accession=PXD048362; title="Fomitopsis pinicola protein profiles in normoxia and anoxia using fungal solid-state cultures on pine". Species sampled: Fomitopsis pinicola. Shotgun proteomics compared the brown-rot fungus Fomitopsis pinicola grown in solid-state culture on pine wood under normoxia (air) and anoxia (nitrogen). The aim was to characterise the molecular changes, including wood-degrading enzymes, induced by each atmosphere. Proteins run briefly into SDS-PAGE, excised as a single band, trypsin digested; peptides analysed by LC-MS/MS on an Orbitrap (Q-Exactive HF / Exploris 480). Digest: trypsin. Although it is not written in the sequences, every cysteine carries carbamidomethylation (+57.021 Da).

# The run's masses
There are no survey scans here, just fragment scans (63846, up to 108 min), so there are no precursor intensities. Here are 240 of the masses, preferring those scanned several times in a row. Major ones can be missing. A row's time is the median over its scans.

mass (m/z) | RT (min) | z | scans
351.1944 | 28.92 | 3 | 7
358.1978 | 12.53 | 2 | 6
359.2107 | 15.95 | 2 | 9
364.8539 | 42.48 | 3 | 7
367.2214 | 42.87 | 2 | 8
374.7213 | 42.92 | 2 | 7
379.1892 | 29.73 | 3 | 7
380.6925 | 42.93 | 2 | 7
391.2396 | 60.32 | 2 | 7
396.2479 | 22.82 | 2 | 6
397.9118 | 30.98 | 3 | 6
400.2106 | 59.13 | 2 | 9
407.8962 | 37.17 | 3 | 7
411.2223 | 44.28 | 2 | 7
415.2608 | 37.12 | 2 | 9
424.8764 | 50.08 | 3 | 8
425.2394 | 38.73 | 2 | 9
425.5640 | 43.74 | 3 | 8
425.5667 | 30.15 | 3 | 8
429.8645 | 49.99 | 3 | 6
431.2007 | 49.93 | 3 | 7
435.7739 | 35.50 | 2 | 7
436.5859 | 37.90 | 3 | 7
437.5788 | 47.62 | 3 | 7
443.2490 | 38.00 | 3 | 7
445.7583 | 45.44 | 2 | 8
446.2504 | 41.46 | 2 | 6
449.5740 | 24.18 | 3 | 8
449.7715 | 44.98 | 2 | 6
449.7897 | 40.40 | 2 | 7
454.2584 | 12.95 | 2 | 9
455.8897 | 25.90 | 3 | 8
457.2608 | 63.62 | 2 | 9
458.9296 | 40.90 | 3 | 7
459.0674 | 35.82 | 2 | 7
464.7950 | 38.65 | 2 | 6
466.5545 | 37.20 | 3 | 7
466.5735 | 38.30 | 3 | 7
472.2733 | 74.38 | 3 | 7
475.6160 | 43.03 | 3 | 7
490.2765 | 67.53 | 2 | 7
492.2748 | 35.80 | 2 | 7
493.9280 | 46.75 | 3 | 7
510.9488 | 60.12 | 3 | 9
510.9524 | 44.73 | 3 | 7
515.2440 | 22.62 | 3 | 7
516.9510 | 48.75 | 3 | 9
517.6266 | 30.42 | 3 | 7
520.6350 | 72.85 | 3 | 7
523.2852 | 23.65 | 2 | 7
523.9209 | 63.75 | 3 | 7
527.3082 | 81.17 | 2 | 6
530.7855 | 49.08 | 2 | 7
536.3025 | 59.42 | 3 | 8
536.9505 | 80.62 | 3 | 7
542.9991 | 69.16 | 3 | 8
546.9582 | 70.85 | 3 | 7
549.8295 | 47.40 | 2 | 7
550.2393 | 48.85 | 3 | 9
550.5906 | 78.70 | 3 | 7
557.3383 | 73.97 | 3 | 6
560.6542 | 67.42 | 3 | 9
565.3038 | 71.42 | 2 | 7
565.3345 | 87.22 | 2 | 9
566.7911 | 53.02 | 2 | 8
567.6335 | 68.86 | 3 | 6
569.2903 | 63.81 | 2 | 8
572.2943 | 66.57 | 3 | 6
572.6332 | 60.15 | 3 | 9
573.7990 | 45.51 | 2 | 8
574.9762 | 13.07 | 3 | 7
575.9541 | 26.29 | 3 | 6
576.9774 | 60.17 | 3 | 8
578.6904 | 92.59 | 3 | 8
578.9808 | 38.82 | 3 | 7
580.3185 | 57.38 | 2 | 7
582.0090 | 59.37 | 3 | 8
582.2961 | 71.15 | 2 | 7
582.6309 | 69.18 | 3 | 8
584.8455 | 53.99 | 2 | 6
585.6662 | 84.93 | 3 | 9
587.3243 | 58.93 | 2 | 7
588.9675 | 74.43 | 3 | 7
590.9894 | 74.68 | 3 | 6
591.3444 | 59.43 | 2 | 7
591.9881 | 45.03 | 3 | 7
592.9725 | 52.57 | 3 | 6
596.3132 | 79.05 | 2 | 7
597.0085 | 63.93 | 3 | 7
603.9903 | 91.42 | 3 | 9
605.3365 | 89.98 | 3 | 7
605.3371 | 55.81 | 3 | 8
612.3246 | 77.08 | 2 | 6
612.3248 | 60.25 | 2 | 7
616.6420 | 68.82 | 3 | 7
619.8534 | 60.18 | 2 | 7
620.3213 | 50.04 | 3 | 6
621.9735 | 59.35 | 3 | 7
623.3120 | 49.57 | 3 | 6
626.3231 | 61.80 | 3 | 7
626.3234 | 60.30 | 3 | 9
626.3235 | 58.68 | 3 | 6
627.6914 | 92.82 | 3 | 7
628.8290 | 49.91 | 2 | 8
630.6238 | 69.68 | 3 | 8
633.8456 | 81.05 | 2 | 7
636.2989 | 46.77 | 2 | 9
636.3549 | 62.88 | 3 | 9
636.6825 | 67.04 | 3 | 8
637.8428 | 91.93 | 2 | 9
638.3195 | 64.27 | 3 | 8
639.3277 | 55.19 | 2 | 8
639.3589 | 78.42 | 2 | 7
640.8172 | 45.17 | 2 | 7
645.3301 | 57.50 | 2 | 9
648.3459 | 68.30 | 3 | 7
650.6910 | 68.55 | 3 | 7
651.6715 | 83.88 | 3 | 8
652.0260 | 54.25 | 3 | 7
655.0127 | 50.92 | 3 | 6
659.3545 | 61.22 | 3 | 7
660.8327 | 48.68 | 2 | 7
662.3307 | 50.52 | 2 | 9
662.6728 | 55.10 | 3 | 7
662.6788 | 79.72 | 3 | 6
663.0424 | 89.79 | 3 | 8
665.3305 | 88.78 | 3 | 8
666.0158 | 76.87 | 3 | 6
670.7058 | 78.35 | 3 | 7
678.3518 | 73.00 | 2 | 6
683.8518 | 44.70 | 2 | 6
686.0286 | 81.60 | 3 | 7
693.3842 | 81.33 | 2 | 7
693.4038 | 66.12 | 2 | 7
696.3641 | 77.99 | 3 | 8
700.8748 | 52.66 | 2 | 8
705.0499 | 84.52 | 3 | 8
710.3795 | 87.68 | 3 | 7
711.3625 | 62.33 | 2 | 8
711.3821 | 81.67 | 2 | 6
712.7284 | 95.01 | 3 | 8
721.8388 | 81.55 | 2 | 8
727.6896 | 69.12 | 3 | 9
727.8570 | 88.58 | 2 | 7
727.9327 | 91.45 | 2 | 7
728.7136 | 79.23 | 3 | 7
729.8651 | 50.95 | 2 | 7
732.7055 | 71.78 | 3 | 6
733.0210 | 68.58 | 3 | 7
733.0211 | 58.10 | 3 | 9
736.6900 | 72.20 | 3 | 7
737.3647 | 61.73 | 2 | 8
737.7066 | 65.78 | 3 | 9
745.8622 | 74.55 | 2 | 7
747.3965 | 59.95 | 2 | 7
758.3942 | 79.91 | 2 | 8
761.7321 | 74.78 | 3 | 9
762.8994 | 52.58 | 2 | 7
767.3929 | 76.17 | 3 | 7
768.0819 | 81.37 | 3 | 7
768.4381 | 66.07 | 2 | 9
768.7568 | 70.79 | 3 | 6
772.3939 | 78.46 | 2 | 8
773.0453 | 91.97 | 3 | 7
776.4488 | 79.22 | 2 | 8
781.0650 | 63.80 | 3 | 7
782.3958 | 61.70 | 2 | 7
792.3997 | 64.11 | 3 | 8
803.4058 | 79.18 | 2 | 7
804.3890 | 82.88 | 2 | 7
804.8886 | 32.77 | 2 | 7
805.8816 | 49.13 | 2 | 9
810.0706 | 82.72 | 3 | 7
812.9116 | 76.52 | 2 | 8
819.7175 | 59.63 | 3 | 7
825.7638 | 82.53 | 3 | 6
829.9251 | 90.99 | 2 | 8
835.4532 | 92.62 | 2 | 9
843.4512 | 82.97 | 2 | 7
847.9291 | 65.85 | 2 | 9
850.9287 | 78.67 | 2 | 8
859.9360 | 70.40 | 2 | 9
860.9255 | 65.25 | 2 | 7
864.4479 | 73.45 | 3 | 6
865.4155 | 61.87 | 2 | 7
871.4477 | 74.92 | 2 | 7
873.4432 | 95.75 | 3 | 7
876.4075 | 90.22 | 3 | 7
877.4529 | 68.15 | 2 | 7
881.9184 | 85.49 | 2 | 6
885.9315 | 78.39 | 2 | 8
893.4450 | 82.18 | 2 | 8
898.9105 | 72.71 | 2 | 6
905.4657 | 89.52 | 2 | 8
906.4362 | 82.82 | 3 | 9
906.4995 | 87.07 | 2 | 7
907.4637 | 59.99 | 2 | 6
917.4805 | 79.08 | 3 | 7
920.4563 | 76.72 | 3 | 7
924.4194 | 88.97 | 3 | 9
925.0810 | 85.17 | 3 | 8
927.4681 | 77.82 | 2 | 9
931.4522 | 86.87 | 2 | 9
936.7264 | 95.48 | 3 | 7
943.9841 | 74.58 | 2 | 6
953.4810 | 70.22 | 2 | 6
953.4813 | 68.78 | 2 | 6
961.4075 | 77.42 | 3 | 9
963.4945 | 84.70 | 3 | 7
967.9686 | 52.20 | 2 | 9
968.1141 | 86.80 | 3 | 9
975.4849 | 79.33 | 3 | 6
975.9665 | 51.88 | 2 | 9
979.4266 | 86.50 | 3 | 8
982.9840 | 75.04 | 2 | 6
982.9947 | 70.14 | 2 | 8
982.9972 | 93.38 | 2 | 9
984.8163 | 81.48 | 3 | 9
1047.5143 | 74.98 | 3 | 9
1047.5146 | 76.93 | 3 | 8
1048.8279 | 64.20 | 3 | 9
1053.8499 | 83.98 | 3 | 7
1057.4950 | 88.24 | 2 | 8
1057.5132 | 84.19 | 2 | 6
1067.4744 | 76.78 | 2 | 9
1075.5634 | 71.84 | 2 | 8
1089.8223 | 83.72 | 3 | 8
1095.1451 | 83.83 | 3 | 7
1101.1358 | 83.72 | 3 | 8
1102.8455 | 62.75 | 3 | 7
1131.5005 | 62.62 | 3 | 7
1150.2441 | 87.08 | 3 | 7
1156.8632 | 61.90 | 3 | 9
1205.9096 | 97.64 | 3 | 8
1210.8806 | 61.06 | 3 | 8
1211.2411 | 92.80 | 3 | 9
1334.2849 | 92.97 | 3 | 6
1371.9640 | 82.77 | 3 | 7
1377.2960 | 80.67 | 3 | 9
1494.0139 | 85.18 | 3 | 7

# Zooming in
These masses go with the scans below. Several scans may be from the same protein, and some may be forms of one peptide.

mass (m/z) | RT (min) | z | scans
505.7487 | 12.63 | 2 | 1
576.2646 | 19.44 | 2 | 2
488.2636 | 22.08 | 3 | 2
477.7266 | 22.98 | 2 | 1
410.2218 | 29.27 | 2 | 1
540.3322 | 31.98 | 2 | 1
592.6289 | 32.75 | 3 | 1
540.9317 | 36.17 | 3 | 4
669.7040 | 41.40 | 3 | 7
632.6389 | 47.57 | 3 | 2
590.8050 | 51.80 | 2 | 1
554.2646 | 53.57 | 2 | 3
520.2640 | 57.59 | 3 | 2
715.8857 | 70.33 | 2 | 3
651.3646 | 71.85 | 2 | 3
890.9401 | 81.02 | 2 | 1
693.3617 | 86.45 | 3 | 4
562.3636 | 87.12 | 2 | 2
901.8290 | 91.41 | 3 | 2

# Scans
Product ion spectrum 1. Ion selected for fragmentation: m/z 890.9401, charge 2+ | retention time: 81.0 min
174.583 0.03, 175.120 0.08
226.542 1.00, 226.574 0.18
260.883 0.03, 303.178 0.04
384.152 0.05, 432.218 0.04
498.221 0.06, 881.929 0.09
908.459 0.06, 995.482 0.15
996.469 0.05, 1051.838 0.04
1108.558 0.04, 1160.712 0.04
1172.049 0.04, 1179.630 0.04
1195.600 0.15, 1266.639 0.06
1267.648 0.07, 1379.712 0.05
Best candidate: QTGDLASLSFLTDEQR
ID confidence: near certain, 99%
Competing matches: nothing close
Protein: uS12 prolyl 3,4-dihydroxylase (FOMPIDRAFT_1028520, S8FQY9, Fomitopsis schrenkii)
Marked peaks: 175.120 (y_1), 303.178 (y_2), 384.152 (b_4-18), 432.218 (y_3), 498.221 (b_5-17), 881.929 (precursor-18^2+), 908.459 (y_7), 995.482 (y_8), 1108.558 (y_9), 1195.600 (y_10), 1266.639 (y_11), 1267.648 (y_11 M+1), 1379.712 (y_12)

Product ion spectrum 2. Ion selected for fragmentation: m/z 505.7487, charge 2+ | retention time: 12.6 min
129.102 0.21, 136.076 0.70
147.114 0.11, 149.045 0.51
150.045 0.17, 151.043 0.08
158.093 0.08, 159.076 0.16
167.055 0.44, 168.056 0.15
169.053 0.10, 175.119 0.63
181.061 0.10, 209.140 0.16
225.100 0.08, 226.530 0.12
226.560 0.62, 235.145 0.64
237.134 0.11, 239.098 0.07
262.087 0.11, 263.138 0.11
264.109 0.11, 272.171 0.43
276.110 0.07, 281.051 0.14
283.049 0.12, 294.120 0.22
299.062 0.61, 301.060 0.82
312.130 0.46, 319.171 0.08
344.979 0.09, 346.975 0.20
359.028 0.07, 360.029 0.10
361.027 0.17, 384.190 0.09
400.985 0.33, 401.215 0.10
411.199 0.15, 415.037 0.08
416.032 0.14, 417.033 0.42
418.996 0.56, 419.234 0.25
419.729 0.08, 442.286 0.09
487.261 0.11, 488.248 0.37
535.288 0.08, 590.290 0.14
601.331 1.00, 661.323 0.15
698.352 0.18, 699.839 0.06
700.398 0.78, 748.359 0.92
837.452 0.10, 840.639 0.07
Best candidate: YVSAAAEGSR
ID confidence: near certain, 99%
Competing matches: nothing close
Protein: uS12 prolyl 3,4-dihydroxylase (FOMPIDRAFT_1028520, S8FQY9, Fomitopsis schrenkii)
Marked peaks: 136.076 (imm. Y), 158.093 (y_1-17), 175.119 (y_1), 235.145 (a_2), 263.138 (b_2), 319.171 (y_3), 590.290 (y_6), 661.323 (y_7), 748.359 (y_8)

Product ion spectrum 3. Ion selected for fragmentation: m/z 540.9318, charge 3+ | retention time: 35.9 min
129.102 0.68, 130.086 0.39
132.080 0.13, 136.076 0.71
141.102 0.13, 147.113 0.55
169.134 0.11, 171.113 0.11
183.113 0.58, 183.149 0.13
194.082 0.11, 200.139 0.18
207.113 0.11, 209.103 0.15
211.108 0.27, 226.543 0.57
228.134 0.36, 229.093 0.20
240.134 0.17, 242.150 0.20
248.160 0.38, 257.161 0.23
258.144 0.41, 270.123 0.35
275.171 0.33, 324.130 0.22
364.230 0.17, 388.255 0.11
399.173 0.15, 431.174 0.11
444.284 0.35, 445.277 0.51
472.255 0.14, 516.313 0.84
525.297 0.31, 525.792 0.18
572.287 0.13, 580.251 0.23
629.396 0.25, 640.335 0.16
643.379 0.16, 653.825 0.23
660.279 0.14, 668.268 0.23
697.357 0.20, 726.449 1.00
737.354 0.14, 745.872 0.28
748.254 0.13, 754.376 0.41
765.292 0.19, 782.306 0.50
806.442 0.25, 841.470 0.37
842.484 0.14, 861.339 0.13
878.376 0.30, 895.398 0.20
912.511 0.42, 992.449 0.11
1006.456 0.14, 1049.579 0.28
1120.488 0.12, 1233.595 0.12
Best candidate: QWYEAHYAQPVTK
ID confidence: near certain, 99%
Competing matches: nothing close
Protein: 40S ribosomal protein S8 (FOMPIDRAFT_1022771, S8ECE6, Fomitopsis schrenkii)
Marked peaks: 129.102 (y_1-18), 130.086 (y_1-17), 136.076 (imm. Y), 147.113 (y_1), 248.160 (y_2), 399.173 (b_6-18^2+), 444.284 (y_4), 472.255 (y_8^2+), 580.251 (b_9-18^2+), 643.379 (y_6), 653.825 (y_11^2+), 660.279 (b_5-18), 806.442 (y_7)
Probable second peptide in the scan: LNNTEHADPLAGLQK/3 at m/z 540.95, with 228.134 (b_2), 275.171 (y_2), 388.255 (y_3), 445.277 (y_4), 516.313 (y_5), 629.396 (y_6), 726.449 (y_7), 912.511 (y_9), 992.449 (b_9), 1049.579 (y_10), 1233.595 (b_12)

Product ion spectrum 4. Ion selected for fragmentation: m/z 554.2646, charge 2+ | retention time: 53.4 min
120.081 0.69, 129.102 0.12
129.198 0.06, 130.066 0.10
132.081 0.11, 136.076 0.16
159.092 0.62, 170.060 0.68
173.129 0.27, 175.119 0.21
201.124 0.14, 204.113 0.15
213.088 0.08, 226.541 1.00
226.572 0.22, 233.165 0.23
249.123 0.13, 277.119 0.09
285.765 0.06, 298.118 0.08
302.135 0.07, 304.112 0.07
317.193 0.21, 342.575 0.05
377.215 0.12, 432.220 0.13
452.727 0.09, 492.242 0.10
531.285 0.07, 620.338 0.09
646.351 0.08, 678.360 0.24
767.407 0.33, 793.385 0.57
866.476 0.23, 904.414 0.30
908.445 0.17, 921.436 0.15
Best candidate: WQDFVDAAR
ID confidence: near certain, 99%
Competing matches: nothing close
Protein: NAD-binding protein (FOMPIDRAFT_162620, S8F2T9, Fomitopsis schrenkii)
Marked peaks: 120.081 (imm. F), 159.092 (imm. W), 175.119 (y_1), 298.118 (b_2-17), 317.193 (y_3), 432.220 (y_4), 531.285 (y_5), 678.360 (y_6), 793.385 (y_7), 904.414 (y_8-17), 921.436 (y_8)
Probable second peptide in the scan: IFETSDVVFKDTTR/3 at m/z 553.29, with 377.215 (y_3), 492.242 (y_4), 620.338 (y_5), 767.407 (y_6), 866.476 (y_7)

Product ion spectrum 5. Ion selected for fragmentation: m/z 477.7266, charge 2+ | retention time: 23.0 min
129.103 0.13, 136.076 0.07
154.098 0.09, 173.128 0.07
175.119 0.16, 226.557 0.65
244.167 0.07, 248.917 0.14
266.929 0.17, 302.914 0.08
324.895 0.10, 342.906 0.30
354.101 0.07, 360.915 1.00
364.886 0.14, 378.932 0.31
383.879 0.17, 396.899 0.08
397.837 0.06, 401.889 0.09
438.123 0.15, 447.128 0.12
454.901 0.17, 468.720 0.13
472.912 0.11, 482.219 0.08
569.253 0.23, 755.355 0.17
Best candidate: QASVSFCR
ID confidence: very likely, 85%
Competing matches: nothing close
Protein: 60S ribosomal export protein NMD3 (FOMPIDRAFT_1038246, S8DU21, Fomitopsis schrenkii)
Marked peaks: 175.119 (y_1), 468.720 (precursor-18^2+), 482.219 (y_3), 569.253 (y_4), 755.355 (y_6)

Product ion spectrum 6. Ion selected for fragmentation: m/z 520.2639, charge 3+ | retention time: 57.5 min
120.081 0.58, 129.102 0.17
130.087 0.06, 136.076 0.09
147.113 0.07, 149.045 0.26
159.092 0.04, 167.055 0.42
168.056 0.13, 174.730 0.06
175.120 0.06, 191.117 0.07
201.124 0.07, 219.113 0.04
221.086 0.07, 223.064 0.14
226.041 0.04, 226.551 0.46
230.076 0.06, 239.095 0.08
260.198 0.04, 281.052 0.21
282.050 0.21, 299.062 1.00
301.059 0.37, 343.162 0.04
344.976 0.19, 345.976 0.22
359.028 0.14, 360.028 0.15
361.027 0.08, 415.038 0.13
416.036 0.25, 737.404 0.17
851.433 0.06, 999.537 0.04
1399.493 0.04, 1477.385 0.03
Best candidate: FANDLFNPTNIHR
ID confidence: very likely, 90%
Competing matches: nothing close
Protein: uS12 prolyl 3,4-dihydroxylase (FOMPIDRAFT_1028520, S8FQY9, Fomitopsis schrenkii)
Marked peaks: 120.081 (imm. F), 175.120 (y_1), 191.117 (a_2), 219.113 (b_2), 737.404 (y_6), 851.433 (y_7)

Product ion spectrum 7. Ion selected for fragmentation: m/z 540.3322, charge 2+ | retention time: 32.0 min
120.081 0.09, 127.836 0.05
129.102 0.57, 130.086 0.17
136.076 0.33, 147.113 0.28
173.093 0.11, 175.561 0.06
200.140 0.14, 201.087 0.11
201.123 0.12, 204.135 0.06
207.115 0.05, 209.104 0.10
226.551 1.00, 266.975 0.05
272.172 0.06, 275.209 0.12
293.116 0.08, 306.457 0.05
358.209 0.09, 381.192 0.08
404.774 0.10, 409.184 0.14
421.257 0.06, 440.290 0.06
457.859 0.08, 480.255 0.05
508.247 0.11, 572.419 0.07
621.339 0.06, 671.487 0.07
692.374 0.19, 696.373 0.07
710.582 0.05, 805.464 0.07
Best candidate: AEAHVLAIKK
ID confidence: near certain, 99%
Competing matches: nothing close
Protein: NAD-binding protein (FOMPIDRAFT_162620, S8F2T9, Fomitopsis schrenkii)
Marked peaks: 129.102 (y_1-18), 130.086 (y_1-17), 147.113 (y_1), 173.093 (a_2), 201.087 (b_2), 275.209 (y_2), 404.774 (y_7^2+), 409.184 (b_4), 421.257 (internal-AHVL), 440.290 (y_8^2+), 480.255 (a_5), 508.247 (b_5), 572.419 (y_5), 621.339 (b_6), 671.487 (y_6), 692.374 (b_7), 805.464 (b_8)

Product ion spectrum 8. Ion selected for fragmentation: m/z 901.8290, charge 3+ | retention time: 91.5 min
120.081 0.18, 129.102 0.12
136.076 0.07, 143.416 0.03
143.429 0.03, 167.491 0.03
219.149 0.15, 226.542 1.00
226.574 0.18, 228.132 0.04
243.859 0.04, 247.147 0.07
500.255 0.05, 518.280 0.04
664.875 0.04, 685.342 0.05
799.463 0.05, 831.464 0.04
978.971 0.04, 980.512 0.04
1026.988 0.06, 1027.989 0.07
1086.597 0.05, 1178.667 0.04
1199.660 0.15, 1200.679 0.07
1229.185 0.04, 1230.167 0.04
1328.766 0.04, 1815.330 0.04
Best candidate: VFTGQNVFVDGVLKPATVVVDLNSGK
ID confidence: toss-up, 60%
Competing matches: nothing close
Protein: allantoinase (FOMPIDRAFT_1044069, S8EWD5, Fomitopsis schrenkii), if the peptide is right
Marked peaks: 120.081 (imm. F), 129.102 (y_1-18), 219.149 (a_2), 247.147 (b_2), 831.464 (y_8), 1178.667 (y_23^2+), 1229.185 (y_24^2+)

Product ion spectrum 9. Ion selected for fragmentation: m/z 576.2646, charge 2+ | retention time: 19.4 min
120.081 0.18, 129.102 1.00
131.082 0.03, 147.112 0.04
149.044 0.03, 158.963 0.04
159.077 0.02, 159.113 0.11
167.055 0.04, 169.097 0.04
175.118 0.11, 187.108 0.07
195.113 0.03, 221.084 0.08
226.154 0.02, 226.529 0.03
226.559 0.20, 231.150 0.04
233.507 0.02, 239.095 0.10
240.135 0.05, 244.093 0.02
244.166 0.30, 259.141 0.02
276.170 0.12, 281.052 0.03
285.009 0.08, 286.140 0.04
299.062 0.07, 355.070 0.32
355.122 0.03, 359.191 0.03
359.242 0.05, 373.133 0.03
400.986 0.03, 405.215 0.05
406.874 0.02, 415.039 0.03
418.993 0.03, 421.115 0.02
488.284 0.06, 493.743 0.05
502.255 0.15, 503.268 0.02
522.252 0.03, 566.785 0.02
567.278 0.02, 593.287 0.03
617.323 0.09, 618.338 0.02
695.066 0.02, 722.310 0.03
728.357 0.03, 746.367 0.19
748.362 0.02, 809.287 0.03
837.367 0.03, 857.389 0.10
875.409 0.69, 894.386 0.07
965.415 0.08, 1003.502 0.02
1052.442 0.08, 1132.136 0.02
Best candidate: VSAGDEAYDPK
ID confidence: near certain, 99%
Competing matches: nothing close
Protein: NAD-binding protein (FOMPIDRAFT_162620, S8F2T9, Fomitopsis schrenkii)
Marked peaks: 129.102 (y_1-18), 147.112 (y_1), 159.113 (a_2), 169.097 (b_2-18), 187.108 (b_2), 226.154 (y_2-18), 240.135 (b_3-18), 244.166 (y_2), 359.191 (y_3), 522.252 (y_4), 593.287 (y_5), 837.367 (y_7), 894.386 (y_8), 965.415 (y_9), 1052.442 (y_10)

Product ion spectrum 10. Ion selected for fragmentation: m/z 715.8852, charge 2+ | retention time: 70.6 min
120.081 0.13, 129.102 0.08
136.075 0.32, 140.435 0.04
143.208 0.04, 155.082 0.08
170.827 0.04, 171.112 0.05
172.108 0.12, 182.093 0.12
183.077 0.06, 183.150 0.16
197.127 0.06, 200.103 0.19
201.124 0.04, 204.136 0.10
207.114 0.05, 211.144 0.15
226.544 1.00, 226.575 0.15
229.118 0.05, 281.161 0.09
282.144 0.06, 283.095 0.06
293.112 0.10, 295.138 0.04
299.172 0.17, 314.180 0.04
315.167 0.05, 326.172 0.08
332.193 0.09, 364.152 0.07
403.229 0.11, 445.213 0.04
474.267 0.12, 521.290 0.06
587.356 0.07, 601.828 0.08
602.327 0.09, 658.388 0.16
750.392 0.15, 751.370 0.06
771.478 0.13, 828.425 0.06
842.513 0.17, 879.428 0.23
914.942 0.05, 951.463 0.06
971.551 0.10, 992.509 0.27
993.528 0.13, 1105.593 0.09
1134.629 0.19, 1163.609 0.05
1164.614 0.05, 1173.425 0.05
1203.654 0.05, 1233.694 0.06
Best candidate: IDPLLETQFAAGR
ID confidence: near certain, 99%
Competing matches: nothing close
Protein: 40S ribosomal protein S8 (FOMPIDRAFT_1022771, S8ECE6, Fomitopsis schrenkii)
Marked peaks: 120.081 (imm. F), 201.124 (a_2), 229.118 (b_2), 326.172 (b_3), 521.290 (y_5), 601.828 (y_11^2+), 602.327 (y_11^2+ M+1), 750.392 (y_7), 879.428 (y_8), 992.509 (y_9), 1105.593 (y_10)

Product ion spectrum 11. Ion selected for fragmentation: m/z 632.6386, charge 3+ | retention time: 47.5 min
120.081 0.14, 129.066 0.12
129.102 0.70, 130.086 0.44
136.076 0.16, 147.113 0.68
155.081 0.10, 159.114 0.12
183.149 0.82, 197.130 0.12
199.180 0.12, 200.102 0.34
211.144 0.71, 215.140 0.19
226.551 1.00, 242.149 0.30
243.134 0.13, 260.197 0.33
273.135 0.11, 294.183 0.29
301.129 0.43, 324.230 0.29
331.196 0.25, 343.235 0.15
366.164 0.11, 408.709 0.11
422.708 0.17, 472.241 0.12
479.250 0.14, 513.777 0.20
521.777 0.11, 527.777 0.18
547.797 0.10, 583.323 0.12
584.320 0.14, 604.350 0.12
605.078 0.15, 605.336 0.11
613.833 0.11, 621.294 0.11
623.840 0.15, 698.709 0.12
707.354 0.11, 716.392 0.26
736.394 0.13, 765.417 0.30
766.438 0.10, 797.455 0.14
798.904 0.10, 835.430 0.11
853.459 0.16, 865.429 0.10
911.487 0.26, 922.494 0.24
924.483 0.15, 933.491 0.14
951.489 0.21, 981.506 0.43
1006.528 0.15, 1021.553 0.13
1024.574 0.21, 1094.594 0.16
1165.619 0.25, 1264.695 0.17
Best candidate: YHSVEEGTKDIVEDFK
ID confidence: very likely, 90%
Competing matches: nothing close
Protein: NAD-binding protein (FOMPIDRAFT_162620, S8F2T9, Fomitopsis schrenkii)
Marked peaks: 120.081 (imm. F), 129.102 (y_1-18), 130.086 (y_1-17), 136.076 (imm. Y), 147.113 (y_1), 273.135 (a_2), 294.183 (y_2), 301.129 (b_2), 547.797 (y_9^2+), 621.294 (b_11-18^2+), 865.429 (y_7), 1094.594 (y_9)

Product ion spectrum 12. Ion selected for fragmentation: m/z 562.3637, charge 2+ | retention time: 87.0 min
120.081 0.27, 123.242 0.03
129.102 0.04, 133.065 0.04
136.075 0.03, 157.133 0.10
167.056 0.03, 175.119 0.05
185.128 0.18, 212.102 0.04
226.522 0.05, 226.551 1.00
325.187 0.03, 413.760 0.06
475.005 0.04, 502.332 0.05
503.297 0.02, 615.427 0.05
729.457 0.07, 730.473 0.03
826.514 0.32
Best candidate: ALLPNLLTLR
ID confidence: near certain, 99%
Competing matches: nothing close
Protein: uS12 prolyl 3,4-dihydroxylase (FOMPIDRAFT_1028520, S8FQY9, Fomitopsis schrenkii)
Marked peaks: 157.133 (a_2), 175.119 (y_1), 185.128 (b_2), 325.187 (internal-LPN), 413.760 (y_7^2+), 502.332 (y_4), 615.427 (y_5), 729.457 (y_6), 826.514 (y_7)

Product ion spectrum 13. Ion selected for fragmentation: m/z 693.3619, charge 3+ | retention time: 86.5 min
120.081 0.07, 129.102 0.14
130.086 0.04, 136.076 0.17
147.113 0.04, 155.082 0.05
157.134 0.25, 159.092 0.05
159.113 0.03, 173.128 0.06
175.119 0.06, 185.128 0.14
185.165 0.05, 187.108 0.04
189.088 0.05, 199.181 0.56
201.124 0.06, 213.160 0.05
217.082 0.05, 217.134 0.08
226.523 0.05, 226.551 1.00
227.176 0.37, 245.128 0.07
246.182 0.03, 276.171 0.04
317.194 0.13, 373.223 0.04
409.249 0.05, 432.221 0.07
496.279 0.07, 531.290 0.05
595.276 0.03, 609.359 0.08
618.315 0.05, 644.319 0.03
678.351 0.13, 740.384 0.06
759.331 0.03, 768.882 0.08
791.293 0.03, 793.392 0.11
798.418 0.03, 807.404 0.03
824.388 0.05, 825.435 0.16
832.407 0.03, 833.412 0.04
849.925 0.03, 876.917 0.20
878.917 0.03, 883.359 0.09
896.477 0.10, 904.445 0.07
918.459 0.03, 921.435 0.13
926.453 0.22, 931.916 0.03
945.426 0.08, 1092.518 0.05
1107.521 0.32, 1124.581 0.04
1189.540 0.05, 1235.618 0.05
Against scan 4, this peptide measures about 970.55 Da heavier. Recurring here: that scan's y_1, y_3, y_4, y_5, y_6, y_7 and y_8.
Best candidate: IIVSEGPFKWQDFVDAAR
ID confidence: near certain, 99%
Competing matches: nothing close
Protein: NAD-binding protein (FOMPIDRAFT_162620, S8F2T9, Fomitopsis schrenkii)
Marked peaks: 120.081 (imm. F), 155.082 (internal-GP), 159.092 (imm. W), 159.113 (internal-VS-28), 175.119 (y_1), 185.165 (internal-IV-28), 187.108 (internal-VS), 189.088 (internal-SE-28), 199.181 (a_2), 213.160 (internal-IV), 217.082 (internal-SE), 217.134 (internal-PF-28), 227.176 (b_2), 245.128 (internal-PF), 276.171 (internal-FK), 317.194 (y_3), 373.223 (internal-PFK), 432.221 (y_4), 531.290 (y_5), 618.315 (y_10^2+), 678.351 (y_6), 740.384 (y_12^2+), 768.882 (y_13^2+), 793.392 (y_7), 824.388 (y_14-18^2+), 833.412 (y_14^2+), 876.917 (y_15^2+), 921.435 (y_8), 926.453 (y_16^2+), 1107.521 (y_9), 1235.618 (y_10)

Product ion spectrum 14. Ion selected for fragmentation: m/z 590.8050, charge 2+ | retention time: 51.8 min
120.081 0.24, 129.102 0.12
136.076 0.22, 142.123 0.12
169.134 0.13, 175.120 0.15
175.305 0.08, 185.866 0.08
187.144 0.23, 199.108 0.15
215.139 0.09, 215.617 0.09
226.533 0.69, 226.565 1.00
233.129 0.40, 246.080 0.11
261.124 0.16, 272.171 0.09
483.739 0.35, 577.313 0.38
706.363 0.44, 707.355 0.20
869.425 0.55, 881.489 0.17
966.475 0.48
Best candidate: LTPYEGMTLR
ID confidence: near certain, 99%
Competing matches: nothing close
Protein: allantoinase (FOMPIDRAFT_1044069, S8EWD5, Fomitopsis schrenkii)
Marked peaks: 136.076 (imm. Y), 175.120 (y_1), 187.144 (a_2), 199.108 (internal-TP), 215.139 (b_2), 233.129 (internal-PY-28), 261.124 (internal-PY), 483.739 (y_8^2+), 577.313 (y_5), 706.363 (y_6), 869.425 (y_7), 966.475 (y_8)

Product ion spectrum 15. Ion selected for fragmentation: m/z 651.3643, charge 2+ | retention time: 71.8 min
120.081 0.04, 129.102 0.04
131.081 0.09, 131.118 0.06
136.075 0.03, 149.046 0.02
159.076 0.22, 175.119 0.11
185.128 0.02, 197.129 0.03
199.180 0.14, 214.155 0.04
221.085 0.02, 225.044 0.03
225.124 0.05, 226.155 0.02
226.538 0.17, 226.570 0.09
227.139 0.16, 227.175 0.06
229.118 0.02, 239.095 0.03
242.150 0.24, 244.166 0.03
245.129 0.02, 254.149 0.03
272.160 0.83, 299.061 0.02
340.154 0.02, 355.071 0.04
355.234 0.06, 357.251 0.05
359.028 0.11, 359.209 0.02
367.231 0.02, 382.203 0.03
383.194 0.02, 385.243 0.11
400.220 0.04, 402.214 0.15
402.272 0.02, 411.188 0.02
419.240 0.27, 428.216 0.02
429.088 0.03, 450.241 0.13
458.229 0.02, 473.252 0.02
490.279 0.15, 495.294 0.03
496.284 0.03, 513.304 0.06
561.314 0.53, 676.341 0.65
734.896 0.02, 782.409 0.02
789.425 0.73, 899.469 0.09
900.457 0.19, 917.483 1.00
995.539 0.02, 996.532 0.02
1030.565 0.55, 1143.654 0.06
Best candidate: SAIIQIDAAPFR
ID confidence: near certain, 99%
Competing matches: nothing close
Protein: 40S ribosomal protein S8 (FOMPIDRAFT_1022771, S8ECE6, Fomitopsis schrenkii)
Marked peaks: 120.081 (imm. F), 131.081 (a_2), 159.076 (b_2), 175.119 (y_1), 185.128 (internal-AI), 199.180 (internal-II-28), 214.155 (internal-IQ-28), 227.175 (internal-II), 229.118 (internal-ID), 242.150 (internal-IQ), 244.166 (a_3), 245.129 (internal-PF), 254.149 (b_3-18), 272.160 (b_3), 355.234 (internal-IIQ), 357.251 (a_4), 367.231 (b_4-18), 385.243 (b_4), 402.214 (y_3-17), 419.240 (y_3), 428.216 (internal-QIDA), 450.241 (y_8-18^2+), 473.252 (y_4-17), 490.279 (y_4), 495.294 (b_5-18), 513.304 (b_5), 561.314 (y_5), 676.341 (y_6), 789.425 (y_7), 899.469 (y_8-18), 900.457 (y_8-17), 917.483 (y_8), 1030.565 (y_9), 1143.654 (y_10)

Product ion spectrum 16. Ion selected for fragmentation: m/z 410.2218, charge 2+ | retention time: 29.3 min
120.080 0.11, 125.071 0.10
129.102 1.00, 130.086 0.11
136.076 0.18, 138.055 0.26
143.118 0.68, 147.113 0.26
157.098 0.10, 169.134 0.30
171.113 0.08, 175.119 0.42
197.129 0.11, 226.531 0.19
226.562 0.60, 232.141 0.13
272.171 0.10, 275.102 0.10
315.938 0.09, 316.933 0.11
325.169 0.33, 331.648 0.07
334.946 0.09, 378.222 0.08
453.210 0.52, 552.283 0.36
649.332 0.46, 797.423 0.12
Best candidate: GLPVYDR
ID confidence: very likely, 90%
Competing matches: nothing close
Protein: allantoinase (FOMPIDRAFT_1044069, S8EWD5, Fomitopsis schrenkii)
Marked peaks: 136.076 (imm. Y), 143.118 (a_2), 169.134 (internal-PV-28), 171.113 (b_2), 175.119 (y_1), 197.129 (internal-PV), 325.169 (y_5^2+), 453.210 (y_3), 552.283 (y_4), 649.332 (y_5)

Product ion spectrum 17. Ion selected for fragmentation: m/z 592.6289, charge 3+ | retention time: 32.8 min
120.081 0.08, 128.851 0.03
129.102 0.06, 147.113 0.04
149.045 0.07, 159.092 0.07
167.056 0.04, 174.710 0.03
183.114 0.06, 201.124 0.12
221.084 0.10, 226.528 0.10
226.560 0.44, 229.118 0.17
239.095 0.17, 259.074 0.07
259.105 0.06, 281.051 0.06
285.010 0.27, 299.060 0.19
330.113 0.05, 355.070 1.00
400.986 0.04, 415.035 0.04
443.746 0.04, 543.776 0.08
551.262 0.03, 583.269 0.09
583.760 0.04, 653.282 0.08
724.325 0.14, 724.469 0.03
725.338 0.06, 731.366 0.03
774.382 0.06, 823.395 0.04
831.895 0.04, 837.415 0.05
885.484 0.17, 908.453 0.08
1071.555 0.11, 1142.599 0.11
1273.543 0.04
Best candidate: LDSGNFAWGSEHVTKK
ID confidence: very likely, 90%
Competing matches: nothing close
Protein: 40S ribosomal protein S8 (FOMPIDRAFT_1022771, S8ECE6, Fomitopsis schrenkii)
Marked peaks: 120.081 (imm. F), 129.102 (y_1-18), 147.113 (y_1), 159.092 (imm. W), 201.124 (a_2), 229.118 (b_2), 259.105 (internal-SGN), 774.382 (y_14^2+), 831.895 (y_15^2+), 885.484 (y_8), 1071.555 (y_9), 1142.599 (y_10)

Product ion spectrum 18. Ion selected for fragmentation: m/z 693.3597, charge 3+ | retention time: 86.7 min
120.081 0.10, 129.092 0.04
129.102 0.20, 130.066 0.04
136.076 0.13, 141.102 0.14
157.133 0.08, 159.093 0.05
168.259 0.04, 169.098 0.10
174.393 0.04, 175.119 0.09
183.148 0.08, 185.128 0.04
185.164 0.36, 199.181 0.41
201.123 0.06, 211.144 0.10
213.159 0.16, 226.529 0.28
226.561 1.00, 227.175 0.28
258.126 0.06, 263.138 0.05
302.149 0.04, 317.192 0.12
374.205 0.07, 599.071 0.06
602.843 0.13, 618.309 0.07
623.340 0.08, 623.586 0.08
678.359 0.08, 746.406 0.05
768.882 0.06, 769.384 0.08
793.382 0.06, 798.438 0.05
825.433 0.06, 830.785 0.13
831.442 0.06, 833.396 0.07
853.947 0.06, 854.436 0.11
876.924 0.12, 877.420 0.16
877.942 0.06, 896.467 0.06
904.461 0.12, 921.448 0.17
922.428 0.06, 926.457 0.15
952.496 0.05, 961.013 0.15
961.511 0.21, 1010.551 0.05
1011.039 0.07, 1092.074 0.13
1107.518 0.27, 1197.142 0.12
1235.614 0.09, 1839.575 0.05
Same precursor as scan 13 and at about the same time. Shared peaks include scan 13's y_8, y_9, y_10, y_10^2+, y_13^2+, y_14^2+, y_15^2+ and y_16^2+.
Best candidate: IIVSEGPFKWQDFVDAAR
ID confidence: near certain, 99%
Competing matches: nothing close
Protein: NAD-binding protein (FOMPIDRAFT_162620, S8F2T9, Fomitopsis schrenkii)
Marked peaks: 120.081 (imm. F), 159.093 (imm. W), 175.119 (y_1), 199.181 (a_2), 227.175 (b_2), 302.149 (internal-GPF), 317.192 (y_3), 618.309 (y_10^2+), 678.359 (y_6), 768.882 (y_13^2+), 769.384 (y_13^2+ M+1), 793.382 (y_7), 833.396 (y_14^2+), 876.924 (y_15^2+), 877.420 (y_15^2+ M+1), 921.448 (y_8), 926.457 (y_16^2+), 1107.518 (y_9), 1235.614 (y_10)

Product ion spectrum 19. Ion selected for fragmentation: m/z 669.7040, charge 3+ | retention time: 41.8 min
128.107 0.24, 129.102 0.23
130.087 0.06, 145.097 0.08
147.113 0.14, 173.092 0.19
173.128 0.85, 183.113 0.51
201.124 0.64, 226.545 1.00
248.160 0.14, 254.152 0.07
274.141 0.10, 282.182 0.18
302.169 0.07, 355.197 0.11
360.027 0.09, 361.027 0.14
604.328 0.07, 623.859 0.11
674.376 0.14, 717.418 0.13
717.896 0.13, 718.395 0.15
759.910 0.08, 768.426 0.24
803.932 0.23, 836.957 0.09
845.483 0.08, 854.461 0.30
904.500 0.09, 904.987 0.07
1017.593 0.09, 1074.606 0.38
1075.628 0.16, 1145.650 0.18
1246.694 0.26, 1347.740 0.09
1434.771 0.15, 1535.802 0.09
Best candidate: no reliable match

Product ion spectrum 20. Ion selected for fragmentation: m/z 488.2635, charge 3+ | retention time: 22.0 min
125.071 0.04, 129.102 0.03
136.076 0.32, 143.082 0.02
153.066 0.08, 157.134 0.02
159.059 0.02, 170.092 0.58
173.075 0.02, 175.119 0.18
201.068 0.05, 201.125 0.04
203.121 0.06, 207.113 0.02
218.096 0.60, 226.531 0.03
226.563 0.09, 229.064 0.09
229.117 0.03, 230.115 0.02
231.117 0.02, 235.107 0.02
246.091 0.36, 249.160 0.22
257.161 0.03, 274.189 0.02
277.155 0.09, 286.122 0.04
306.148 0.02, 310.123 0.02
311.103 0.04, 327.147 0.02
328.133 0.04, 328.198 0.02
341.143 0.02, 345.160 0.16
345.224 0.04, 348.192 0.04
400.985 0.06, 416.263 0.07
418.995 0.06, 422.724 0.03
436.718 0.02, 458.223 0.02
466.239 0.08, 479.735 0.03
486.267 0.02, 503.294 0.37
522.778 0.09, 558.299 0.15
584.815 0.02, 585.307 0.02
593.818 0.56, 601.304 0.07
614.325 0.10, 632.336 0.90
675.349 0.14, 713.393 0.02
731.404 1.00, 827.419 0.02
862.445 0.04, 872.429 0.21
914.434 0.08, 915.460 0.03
Best candidate: LYAAISSRPGQSGR
ID confidence: near certain, 99%
Competing matches: nothing close
Protein: 40S ribosomal protein S8 (FOMPIDRAFT_1022771, S8ECE6, Fomitopsis schrenkii)
Marked peaks: 136.076 (imm. Y), 175.119 (y_1), 249.160 (a_2), 277.155 (b_2), 348.192 (b_3), 422.724 (y_8^2+), 466.239 (y_9^2+), 522.778 (y_10^2+), 558.299 (y_11^2+), 584.815 (y_12-18^2+), 585.307 (y_12-17^2+), 593.818 (y_12^2+), 601.304 (y_6), 675.349 (y_13^2+), 827.419 (y_8-17)
Probable second peptide in the scan: NMVESAAVR/2 at m/z 488.75, with 246.091 (b_2), 274.189 (y_2), 345.160 (b_3), 345.224 (y_3), 416.263 (y_4), 503.294 (y_5), 632.336 (y_6), 731.404 (y_7), 862.445 (y_8)

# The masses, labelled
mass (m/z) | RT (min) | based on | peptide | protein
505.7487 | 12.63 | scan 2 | YVSAAAEGSR | uS12 prolyl 3,4-dihydroxylase (S8FQY9)
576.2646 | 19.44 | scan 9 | VSAGDEAYDPK | NAD-binding protein (S8F2T9)
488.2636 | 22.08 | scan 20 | LYAAISSRPGQSGR | 40S ribosomal protein S8 (S8ECE6)
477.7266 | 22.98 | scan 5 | QASVSFCR | 60S ribosomal export protein NMD3 (S8DU21)
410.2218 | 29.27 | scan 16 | GLPVYDR | allantoinase (S8EWD5)
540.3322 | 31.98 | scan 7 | AEAHVLAIKK | NAD-binding protein (S8F2T9)
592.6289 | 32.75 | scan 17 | LDSGNFAWGSEHVTKK | 40S ribosomal protein S8 (S8ECE6)
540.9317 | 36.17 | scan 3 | QWYEAHYAQPVTK | 40S ribosomal protein S8 (S8ECE6)
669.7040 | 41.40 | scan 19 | no label | -
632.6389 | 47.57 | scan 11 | YHSVEEGTKDIVEDFK | NAD-binding protein (S8F2T9)
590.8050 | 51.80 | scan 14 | LTPYEGMTLR | allantoinase (S8EWD5)
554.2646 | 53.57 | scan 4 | WQDFVDAAR | NAD-binding protein (S8F2T9)
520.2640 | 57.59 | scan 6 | FANDLFNPTNIHR | uS12 prolyl 3,4-dihydroxylase (S8FQY9)
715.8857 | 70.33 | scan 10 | IDPLLETQFAAGR | 40S ribosomal protein S8 (S8ECE6)
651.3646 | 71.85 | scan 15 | SAIIQIDAAPFR | 40S ribosomal protein S8 (S8ECE6)
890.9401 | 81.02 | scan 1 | QTGDLASLSFLTDEQR | uS12 prolyl 3,4-dihydroxylase (S8FQY9)
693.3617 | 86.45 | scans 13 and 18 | IIVSEGPFKWQDFVDAAR | NAD-binding protein (S8F2T9)
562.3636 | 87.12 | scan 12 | ALLPNLLTLR | uS12 prolyl 3,4-dihydroxylase (S8FQY9)
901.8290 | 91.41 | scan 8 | VFTGQNVFVDGVLKPATVVVDLNSGK (uncertain) | allantoinase (S8EWD5), if the peptide is right

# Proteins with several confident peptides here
- Scans 1, 2, 6 and 12: 4 peptides of uS12 prolyl 3,4-dihydroxylase (FOMPIDRAFT_1028520, S8FQY9, Fomitopsis schrenkii). These scans cover residues 43-55, 105-130 and 603-612 of its 629 residues.
- Scans 3, 10, 15, 17 and 20: 5 peptides of 40S ribosomal protein S8 (FOMPIDRAFT_1022771, S8ECE6, Fomitopsis schrenkii). These scans cover residues 60-75, 99-123 and 157-183 of its 212 residues.
- Scans 4, 7, 9, 11, 13 and 18: 5 peptides of NAD-binding protein (FOMPIDRAFT_162620, S8F2T9, Fomitopsis schrenkii). These scans cover residues 251-260, 268-285, 291-301 and 322-337 of its 342 residues.
- Scans 14 and 16: 2 peptides of allantoinase (FOMPIDRAFT_1044069, S8EWD5, Fomitopsis schrenkii). These scans cover residues 422-431 and 441-447 of its 465 residues. Scan 8 may belong here too.